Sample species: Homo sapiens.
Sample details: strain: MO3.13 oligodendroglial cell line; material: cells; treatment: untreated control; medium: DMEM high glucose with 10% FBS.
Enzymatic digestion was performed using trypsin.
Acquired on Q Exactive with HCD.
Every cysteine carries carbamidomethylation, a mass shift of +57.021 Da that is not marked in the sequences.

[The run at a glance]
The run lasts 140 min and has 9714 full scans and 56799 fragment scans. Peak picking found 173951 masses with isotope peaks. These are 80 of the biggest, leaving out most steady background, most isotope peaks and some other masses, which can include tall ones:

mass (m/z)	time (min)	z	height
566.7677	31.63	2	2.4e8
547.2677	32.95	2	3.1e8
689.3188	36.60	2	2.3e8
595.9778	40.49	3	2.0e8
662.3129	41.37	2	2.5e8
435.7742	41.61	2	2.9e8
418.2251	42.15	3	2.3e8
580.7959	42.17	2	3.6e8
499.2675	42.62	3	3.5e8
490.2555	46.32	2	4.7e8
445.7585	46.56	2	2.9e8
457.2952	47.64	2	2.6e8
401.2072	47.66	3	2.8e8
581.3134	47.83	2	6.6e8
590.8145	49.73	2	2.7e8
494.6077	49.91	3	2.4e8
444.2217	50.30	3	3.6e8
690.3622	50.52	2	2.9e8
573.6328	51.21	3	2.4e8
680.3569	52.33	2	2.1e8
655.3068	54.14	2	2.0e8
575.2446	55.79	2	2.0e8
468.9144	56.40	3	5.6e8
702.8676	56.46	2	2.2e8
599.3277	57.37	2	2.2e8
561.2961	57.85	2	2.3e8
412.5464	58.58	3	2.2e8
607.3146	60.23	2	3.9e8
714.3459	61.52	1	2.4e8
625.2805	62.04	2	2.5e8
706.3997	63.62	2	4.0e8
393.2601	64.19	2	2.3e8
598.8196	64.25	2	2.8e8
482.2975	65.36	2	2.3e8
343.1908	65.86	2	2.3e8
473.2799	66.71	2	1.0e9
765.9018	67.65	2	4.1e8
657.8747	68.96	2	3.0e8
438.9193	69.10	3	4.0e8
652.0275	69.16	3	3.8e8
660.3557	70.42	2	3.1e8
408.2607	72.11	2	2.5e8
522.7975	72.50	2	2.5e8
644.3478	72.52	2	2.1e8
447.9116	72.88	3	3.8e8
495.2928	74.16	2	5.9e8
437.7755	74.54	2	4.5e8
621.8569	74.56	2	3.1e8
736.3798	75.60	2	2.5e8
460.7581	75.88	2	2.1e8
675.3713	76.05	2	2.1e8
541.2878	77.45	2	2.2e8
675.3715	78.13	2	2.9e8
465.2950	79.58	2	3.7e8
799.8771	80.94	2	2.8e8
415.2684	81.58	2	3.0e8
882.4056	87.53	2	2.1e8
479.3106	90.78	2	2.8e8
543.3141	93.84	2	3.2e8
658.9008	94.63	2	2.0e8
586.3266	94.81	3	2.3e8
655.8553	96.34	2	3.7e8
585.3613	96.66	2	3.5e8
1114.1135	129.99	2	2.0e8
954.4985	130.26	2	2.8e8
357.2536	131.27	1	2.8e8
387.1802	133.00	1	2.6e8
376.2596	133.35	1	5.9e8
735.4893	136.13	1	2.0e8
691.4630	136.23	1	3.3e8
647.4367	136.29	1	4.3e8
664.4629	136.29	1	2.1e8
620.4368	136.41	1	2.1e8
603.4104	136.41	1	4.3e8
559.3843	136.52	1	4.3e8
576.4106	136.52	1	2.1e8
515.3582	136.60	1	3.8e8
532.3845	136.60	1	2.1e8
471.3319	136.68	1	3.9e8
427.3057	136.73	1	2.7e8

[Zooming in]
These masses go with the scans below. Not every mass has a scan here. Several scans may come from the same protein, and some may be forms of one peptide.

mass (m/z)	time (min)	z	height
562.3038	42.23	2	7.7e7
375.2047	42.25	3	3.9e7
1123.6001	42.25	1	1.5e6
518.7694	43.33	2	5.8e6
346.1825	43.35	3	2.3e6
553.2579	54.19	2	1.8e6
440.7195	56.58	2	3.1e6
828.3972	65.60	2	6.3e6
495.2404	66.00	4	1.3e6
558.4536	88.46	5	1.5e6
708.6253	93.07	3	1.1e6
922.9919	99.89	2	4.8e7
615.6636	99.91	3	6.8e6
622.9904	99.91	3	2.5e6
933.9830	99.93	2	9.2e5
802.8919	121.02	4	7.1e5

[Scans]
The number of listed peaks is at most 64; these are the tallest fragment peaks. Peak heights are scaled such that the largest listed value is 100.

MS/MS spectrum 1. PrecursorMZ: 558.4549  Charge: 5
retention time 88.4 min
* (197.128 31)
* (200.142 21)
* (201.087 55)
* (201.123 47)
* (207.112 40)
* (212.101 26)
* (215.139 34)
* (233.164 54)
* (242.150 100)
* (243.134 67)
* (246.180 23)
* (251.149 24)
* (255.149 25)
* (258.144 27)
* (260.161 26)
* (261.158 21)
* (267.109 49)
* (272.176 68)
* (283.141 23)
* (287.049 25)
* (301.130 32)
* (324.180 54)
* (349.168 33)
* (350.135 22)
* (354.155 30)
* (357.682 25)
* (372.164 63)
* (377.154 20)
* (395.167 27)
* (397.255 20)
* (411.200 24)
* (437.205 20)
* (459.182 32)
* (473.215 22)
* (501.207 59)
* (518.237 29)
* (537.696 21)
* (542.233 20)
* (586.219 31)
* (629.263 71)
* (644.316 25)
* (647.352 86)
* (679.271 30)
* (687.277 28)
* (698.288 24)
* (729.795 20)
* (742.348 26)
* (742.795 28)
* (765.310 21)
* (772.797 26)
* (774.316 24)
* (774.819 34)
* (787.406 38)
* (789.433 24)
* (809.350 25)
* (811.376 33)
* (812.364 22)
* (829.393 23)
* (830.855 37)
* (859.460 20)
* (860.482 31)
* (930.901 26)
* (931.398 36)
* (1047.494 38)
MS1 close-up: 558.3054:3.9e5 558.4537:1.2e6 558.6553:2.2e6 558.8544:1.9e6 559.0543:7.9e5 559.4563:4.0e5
Ranked matches:
1. AYHEQLSVAEITNACFEPANQMVK with a potassium ion in place of a proton (+37.956 Da); the site is not settled | 40%
Source protein: Tubulin alpha-1B chain (TUBA1B, P68363) (or a close relative), if the peptide is right
What each peak is:
* 207.112 = a2
* 246.180 = y2
* 258.144 = int. SVA
* 283.141 = int. PAN
* 354.155 = b3-H2O
* 372.164 = b3
* 377.154 = int. HEQ-H2O
* 395.167 = int. HEQ
* 473.215 = a4
* 501.207 = b4
* 542.233 = y9-H2O 2+
* 629.263 = b5
* 742.348 = b6
* 765.310 = y13-H2O 2+
* 774.316 = y13 2+
* 774.819 = y13 2+ iso1
* 787.406 = y7
* 811.376 = b7-H2O
* 830.855 = y14 2+
* 930.901 = y16 2+
* 931.398 = y16 2+ iso1

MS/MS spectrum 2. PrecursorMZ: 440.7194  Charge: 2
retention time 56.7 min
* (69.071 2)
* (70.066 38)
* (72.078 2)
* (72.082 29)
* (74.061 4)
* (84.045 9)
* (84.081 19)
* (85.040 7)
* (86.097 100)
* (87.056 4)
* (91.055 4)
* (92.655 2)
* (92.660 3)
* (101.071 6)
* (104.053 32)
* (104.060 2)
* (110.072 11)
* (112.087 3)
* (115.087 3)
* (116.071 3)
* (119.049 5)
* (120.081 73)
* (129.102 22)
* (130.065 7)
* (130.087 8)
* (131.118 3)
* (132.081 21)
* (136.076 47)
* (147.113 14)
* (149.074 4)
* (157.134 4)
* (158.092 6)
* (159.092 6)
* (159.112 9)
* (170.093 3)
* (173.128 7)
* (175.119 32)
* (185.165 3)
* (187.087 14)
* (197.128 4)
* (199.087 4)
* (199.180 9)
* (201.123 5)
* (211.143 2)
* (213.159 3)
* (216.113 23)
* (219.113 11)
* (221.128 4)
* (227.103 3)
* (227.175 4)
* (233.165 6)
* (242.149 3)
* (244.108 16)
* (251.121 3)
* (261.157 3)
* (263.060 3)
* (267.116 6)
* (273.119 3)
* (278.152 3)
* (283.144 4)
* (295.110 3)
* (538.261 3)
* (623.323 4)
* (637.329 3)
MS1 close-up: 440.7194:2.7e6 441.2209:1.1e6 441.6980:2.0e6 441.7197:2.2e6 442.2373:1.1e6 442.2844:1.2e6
Ranked matches:
1. GWVTFDR | 75%
Source protein: Serrate RNA effector molecule homolog (SRRT, Q9BXP5), if the peptide is right
What each peak is:
* 72.082 = immonium V
* 74.061 = immonium T
* 112.087 = immonium R-NH3
* 120.081 = immonium F
* 158.092 = y1-NH3
* 159.092 = immonium W
* 175.119 = y1
* 216.113 = a2
* 244.108 = b2
* 273.119 = y2-NH3
* 538.261 = y4
* 637.329 = y5

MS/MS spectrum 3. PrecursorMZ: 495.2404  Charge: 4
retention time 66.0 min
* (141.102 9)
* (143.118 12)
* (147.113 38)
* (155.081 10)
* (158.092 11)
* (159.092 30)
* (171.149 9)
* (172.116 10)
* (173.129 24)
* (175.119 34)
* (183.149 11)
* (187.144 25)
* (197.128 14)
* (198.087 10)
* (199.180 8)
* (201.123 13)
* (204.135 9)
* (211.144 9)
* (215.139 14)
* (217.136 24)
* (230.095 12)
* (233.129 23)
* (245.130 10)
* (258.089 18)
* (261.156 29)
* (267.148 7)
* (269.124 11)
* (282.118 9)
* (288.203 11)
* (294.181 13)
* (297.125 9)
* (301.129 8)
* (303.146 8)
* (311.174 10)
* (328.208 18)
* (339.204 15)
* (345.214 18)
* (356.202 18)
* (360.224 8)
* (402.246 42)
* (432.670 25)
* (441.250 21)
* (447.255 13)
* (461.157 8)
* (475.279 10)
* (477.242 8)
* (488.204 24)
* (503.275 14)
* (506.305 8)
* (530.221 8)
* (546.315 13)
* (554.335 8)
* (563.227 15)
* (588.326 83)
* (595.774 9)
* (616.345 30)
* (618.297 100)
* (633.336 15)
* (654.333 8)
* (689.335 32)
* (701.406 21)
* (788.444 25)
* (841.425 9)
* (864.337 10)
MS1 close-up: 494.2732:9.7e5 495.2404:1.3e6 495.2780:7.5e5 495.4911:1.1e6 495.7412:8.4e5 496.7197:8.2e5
Ranked matches:
1. RAGAFDAVPCYHWSVGGK | 99%
Source protein: Monofunctional C1-tetrahydrofolate synthase, mitochondrial (MTHFD1L, Q6UB35)
What each peak is:
* 147.113 = y1
* 159.092 = immonium W
* 204.135 = y2
* 261.156 = y3
* 328.208 = a4
* 356.202 = b4
* 360.224 = y4
* 447.255 = y5
* 461.157 = int. CYH
* 475.279 = a5
* 503.275 = b5
* 595.774 = y10 2+
* 618.297 = b6
* 633.336 = y6
* 689.335 = b7

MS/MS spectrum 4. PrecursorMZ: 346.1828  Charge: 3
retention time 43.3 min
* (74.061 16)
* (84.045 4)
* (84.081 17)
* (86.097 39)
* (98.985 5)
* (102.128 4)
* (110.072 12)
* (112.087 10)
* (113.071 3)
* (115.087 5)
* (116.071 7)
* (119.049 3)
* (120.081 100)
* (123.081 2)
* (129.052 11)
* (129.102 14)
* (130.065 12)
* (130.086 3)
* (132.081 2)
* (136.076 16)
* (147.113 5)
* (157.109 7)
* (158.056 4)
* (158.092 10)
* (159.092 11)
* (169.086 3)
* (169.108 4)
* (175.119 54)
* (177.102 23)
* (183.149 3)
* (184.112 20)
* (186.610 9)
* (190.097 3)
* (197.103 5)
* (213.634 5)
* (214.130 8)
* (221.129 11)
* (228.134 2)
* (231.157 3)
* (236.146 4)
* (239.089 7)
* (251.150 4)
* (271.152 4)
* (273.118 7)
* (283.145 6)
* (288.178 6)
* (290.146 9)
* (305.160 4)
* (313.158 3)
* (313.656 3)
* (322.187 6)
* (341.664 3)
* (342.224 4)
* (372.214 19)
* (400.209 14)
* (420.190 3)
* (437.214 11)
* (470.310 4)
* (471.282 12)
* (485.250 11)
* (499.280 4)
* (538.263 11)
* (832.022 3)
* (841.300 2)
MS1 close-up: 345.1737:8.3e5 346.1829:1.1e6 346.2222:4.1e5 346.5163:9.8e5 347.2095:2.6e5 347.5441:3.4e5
Ranked matches:
1. RGWVTFDR | 99%
Source protein: Serrate RNA effector molecule homolog (SRRT, Q9BXP5)
What each peak is:
* 74.061 = immonium T
* 112.087 = immonium R-NH3
* 120.081 = immonium F
* 157.109 = y1-H2O
* 158.092 = y1-NH3
* 159.092 = immonium W
* 175.119 = y1
* 197.103 = b2-NH3
* 214.130 = b2
* 273.118 = y2-NH3
* 290.146 = y2
* 372.214 = a3
* 400.209 = b3
* 420.190 = y3-NH3
* 437.214 = y3
* 471.282 = a4
* 499.280 = b4
* 538.263 = y4

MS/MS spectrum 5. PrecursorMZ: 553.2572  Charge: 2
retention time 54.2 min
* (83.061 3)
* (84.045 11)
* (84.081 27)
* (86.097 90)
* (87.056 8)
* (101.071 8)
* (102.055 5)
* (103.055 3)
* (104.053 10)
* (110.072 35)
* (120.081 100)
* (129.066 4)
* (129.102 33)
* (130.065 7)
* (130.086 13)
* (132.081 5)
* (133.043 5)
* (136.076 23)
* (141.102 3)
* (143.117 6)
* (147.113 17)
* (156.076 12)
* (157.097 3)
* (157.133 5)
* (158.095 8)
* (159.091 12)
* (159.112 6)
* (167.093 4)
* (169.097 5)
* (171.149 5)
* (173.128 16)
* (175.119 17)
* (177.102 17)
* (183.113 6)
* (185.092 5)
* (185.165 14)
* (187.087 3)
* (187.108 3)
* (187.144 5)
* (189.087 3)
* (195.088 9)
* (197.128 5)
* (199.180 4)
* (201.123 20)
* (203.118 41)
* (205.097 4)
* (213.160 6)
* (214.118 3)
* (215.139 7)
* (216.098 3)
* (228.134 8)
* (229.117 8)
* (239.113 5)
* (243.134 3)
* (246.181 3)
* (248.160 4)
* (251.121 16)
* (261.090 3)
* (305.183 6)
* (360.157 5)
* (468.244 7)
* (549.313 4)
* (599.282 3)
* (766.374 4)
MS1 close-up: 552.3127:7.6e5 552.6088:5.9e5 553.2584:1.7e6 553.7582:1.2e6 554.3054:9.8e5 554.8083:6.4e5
Ranked matches:
1. FMEVMYGTK | 99%
Source protein: Endothelin-converting enzyme 1 (ECE1, P42892)
What each peak is:
* 84.045 = immonium E-H2O
* 84.081 = immonium K-NH3
* 102.055 = immonium E
* 104.053 = immonium M
* 120.081 = immonium F
* 129.102 = y1-H2O
* 130.086 = y1-NH3
* 136.076 = immonium Y
* 147.113 = y1
* 248.160 = y2
* 251.121 = a2
* 305.183 = y3
* 360.157 = int. MEV
* 468.244 = y4
* 599.282 = y5

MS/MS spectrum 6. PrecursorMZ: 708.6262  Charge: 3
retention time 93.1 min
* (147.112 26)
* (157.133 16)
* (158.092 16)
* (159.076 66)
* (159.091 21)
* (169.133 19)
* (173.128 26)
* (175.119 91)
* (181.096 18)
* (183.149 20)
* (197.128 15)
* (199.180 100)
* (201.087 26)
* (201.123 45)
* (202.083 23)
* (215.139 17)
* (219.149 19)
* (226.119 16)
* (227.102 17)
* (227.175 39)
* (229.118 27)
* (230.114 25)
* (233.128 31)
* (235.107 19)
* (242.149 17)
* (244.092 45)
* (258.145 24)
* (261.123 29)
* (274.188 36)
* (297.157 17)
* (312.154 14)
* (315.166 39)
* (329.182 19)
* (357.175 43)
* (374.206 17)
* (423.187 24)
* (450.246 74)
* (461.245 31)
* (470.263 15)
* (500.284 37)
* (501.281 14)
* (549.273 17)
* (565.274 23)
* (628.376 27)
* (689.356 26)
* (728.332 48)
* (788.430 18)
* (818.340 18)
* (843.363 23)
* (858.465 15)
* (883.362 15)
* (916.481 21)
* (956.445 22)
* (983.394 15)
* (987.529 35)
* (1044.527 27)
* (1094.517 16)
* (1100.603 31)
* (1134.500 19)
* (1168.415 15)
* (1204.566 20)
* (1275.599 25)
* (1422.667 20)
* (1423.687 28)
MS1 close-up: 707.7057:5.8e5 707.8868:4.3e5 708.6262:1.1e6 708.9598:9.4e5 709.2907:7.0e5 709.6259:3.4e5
Ranked matches:
1. SAAEMYGSSFDLDYDFQR plus a sodium ion in place of a proton (+21.982 Da), site not determined | 90%
Source protein: a variant or close relative of Heterogeneous nuclear ribonucleoproteins C1/C2 (HNRNPC, P07910)
What each peak is:
* 158.092 = y1-NH3
* 159.076 = b2
* 175.119 = y1
* 230.114 = b3
* 450.246 = y3
* 565.274 = y4
* 728.332 = y5
* 843.363 = y6
* 883.362 = y14 2+
* 956.445 = y7
* 983.394 = y16 2+
* 1168.415 = b11

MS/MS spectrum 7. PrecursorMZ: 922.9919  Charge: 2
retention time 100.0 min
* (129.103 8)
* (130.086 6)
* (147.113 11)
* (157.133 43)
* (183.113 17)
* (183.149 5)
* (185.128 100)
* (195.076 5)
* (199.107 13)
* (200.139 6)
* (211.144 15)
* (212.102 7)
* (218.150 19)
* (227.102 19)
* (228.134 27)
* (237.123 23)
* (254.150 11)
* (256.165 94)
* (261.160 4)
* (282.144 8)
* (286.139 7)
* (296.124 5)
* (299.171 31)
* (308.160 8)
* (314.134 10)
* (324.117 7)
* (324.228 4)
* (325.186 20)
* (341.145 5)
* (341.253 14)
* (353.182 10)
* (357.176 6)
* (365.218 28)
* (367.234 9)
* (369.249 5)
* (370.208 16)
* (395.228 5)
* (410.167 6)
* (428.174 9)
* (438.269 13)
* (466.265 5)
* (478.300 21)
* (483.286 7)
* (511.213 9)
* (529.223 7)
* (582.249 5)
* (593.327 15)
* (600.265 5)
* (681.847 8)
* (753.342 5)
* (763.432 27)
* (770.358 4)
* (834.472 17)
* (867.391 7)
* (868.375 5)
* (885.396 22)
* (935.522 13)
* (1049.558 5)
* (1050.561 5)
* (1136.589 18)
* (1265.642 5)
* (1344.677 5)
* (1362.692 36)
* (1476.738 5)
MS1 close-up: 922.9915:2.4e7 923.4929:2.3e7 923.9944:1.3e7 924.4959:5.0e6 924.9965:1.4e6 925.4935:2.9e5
Ranked matches:
1. LAALNPESNTAGLDIFAK | 99%
Source protein: Chloride intracellular channel protein 1 (CLIC1, O00299)
What each peak is:
* 129.103 = y1-H2O
* 130.086 = y1-NH3
* 147.113 = y1
* 157.133 = a2
* 185.128 = b2
* 199.107 = int. PE-CO
* 200.139 = y2-H2O
* 212.102 = int. NP
* 218.150 = y2
* 227.102 = int. PE
* 228.134 = int. LN
* 256.165 = b3
* 261.160 = int. IF
* 286.139 = int. GLD
* 296.124 = int. PES-H2O
* 299.171 = int. ALN
* 314.134 = int. PES
* 325.186 = int. LNP
* 341.145 = int. NPE
* 341.253 = a4
* 357.176 = int. AGLD
* 365.218 = y3
* 369.249 = b4
* 370.208 = int. AALN
* 428.174 = int. NPES
* 466.265 = b5-NH3
* 478.300 = y4
* 483.286 = b5
* 529.223 = int. PESNT
* 593.327 = y5
* 600.265 = int. PESNTA
* 681.847 = y13 2+
* 763.432 = y7
* 834.472 = y8
* 935.522 = y9
* 1049.558 = y10
* 1050.561 = y10 iso1
* 1136.589 = y11
* 1265.642 = y12
* 1344.677 = y13-H2O
* 1362.692 = y13
* 1476.738 = y14

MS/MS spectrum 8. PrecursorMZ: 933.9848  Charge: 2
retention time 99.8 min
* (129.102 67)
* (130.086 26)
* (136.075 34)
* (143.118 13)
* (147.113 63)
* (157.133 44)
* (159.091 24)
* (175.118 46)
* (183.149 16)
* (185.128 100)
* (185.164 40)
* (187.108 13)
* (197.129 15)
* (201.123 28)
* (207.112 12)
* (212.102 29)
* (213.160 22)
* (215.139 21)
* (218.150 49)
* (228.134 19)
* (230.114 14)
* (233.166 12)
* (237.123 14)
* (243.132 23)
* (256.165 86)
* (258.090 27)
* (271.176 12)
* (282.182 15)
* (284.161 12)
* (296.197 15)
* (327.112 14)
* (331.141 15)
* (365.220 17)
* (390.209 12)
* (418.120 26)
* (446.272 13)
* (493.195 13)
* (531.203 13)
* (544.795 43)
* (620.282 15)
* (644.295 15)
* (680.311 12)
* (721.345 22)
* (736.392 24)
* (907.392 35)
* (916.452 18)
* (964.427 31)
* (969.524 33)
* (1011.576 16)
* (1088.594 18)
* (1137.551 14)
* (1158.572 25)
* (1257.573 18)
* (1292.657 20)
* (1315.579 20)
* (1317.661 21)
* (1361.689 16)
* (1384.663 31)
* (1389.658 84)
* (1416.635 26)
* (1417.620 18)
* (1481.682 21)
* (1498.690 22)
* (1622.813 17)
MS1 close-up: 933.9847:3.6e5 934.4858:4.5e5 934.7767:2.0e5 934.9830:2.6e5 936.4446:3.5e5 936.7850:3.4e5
Relative to scan 7, this peptide measures about 21.99 Da heavier. The peaks in common include scan 7's b2, b3, y1, y2 and y3. Shifted by that mass: scan 7's y11 to 1158.572, y13 to 1384.663.
Ranked matches:
1. LAALNPESNTAGLDIFAK + a sodium ion in place of a proton (+21.982 Da) (site open) | 90%
Source protein: Chloride intracellular channel protein 1 (CLIC1, O00299)
What each peak is:
* 129.102 = y1-H2O
* 130.086 = y1-NH3
* 147.113 = y1
* 157.133 = a2
* 185.128 = b2
* 201.123 = y2-NH3
* 212.102 = int. TAG-H2O
* 218.150 = y2
* 230.114 = int. TAG
* 256.165 = b3
* 365.220 = y3
* 1158.572 = y11
* 1384.663 = y13
* 1389.658 = b14
* 1481.682 = y14-NH3

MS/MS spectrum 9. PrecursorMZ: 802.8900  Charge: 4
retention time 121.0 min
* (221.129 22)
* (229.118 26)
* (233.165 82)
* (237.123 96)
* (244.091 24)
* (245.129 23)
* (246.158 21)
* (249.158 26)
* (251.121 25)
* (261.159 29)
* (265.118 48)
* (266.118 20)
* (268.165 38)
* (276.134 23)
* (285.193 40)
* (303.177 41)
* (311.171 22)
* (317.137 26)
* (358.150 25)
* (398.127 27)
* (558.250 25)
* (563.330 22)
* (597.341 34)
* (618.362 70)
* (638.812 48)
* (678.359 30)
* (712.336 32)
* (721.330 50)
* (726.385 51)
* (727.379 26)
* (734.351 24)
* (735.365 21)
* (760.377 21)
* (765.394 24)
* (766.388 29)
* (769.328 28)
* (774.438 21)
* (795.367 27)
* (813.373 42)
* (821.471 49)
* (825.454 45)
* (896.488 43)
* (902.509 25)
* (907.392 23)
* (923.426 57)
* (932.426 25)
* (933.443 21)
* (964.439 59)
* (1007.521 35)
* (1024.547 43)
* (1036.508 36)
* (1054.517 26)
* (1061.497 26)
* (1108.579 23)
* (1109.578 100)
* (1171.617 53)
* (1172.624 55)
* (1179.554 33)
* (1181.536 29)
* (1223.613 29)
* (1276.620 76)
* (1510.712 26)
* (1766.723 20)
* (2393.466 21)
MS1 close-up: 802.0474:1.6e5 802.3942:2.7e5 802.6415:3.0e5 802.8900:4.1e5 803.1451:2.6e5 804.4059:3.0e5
Ranked matches:
1. RCPSGPGTFTFQTAQGN(deam)DIFQAVETAIHR with an M+1 precursor | 40%
2. RCPSGPGTFTFQTAQGNDIFQAVETAIHR with an M+2 precursor | 30%
3. RCPSGPGTFTFQ(deam)TAQGNDIFQAVETAIHR with an M+1 precursor | 15%
4. RCPSGPGTFTFQTAQ(deam)GNDIFQAVETAIHR with an M+1 precursor | 10%
A deamidated peptide is hard to tell from a heavier isotope of the unmodified one.
Source protein: Docking protein 1 (DOK1, Q99704)
What each peak is (top candidate):
* 317.137 = b2
* 597.341 = y5
* 726.385 = y6
* 813.373 = b8
* 825.454 = y7
* 896.488 = y8
* 1007.521 = y9-NH3
* 1024.547 = y9
* 1171.617 = y10
* 1172.624 = y10 iso1

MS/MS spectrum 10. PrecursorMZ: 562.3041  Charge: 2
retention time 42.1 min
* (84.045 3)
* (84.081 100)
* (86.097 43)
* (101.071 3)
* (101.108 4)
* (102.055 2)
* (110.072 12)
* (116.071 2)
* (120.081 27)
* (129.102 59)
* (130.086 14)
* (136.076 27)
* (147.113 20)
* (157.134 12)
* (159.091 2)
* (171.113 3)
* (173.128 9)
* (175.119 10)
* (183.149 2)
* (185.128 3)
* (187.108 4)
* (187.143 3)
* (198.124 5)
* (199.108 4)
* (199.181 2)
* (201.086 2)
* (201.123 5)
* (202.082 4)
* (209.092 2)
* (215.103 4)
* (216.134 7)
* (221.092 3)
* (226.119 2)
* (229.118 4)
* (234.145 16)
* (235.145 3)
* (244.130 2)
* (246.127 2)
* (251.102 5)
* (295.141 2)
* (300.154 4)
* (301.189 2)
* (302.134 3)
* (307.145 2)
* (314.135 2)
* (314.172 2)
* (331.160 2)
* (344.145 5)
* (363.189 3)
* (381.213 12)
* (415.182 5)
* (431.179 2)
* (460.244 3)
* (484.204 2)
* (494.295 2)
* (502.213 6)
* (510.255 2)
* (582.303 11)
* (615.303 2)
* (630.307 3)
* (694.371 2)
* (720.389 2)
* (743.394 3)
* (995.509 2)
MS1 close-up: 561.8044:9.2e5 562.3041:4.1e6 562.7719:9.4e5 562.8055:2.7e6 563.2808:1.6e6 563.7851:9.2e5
Ranked matches:
1. KSDVEAIFSK | 99%
Source protein: Heterogeneous nuclear ribonucleoproteins C1/C2 (HNRNPC, P07910) (or a close relative)
What each peak is:
* 84.045 = immonium E-H2O
* 84.081 = immonium K-NH3
* 86.097 = immonium L/I
* 101.108 = a1
* 102.055 = immonium E
* 120.081 = immonium F
* 129.102 = y1-H2O
* 130.086 = y1-NH3
* 147.113 = y1
* 198.124 = b2-H2O
* 199.108 = b2-NH3
* 216.134 = b2
* 234.145 = y2
* 300.154 = int. VEA
* 302.134 = int. SDV
* 307.145 = b6-NH3 2+
* 314.135 = b3-NH3
* 314.172 = int. EAI
* 331.160 = b3
* 344.145 = int. DVE
* 381.213 = y3
* 415.182 = int. DVEA
* 431.179 = int. SDVE
* 494.295 = y4
* 630.307 = b6
* 694.371 = y6
* 743.394 = b7
* 995.509 = y9

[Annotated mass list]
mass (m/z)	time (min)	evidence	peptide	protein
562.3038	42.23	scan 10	KSDVEAIFSK	HNRNPC (or a close relative)
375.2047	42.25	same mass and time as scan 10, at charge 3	KSDVEAIFSK	HNRNPC (or a close relative)
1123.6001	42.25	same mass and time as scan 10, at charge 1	KSDVEAIFSK	HNRNPC (or a close relative)
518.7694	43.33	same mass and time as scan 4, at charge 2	RGWVTFDR	SRRT
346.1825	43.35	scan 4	RGWVTFDR	SRRT
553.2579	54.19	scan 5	FMEVMYGTK	ECE1
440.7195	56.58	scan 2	GWVTFDR (uncertain)	SRRT, if the peptide is right
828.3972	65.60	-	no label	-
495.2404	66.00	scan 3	RAGAFDAVPCYHWSVGGK	MTHFD1L
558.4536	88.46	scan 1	AYHEQLSVAEITNACFEPANQMVK + a potassium ion in place of a proton (+37.956 Da) (site open) (only a guess)	TUBA1B (or a close relative), if the peptide is right
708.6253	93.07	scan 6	SAAEMYGSSFDLDYDFQR with a sodium ion in place of a proton (+21.982 Da) (unlocalised)	a variant or close relative of HNRNPC
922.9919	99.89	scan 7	LAALNPESNTAGLDIFAK	CLIC1
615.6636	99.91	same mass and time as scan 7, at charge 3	LAALNPESNTAGLDIFAK	CLIC1
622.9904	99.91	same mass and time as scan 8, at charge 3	LAALNPESNTAGLDIFAK, carrying a sodium ion in place of a proton (+21.982 Da) at an undetermined site	CLIC1
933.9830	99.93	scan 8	LAALNPESNTAGLDIFAK with a sodium ion in place of a proton (+21.982 Da) (unlocalised)	CLIC1
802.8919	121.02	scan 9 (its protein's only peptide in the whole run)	RCPSGPGTFTFQTAQGN(deam)DIFQAVETAIHR with an M+1 precursor (uncertain)	DOK1 (rests on one peptide)

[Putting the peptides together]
- Scans 6 and 10: 2 peptides of Heterogeneous nuclear ribonucleoproteins C1/C2 (HNRNPC, P07910) or of its close relatives.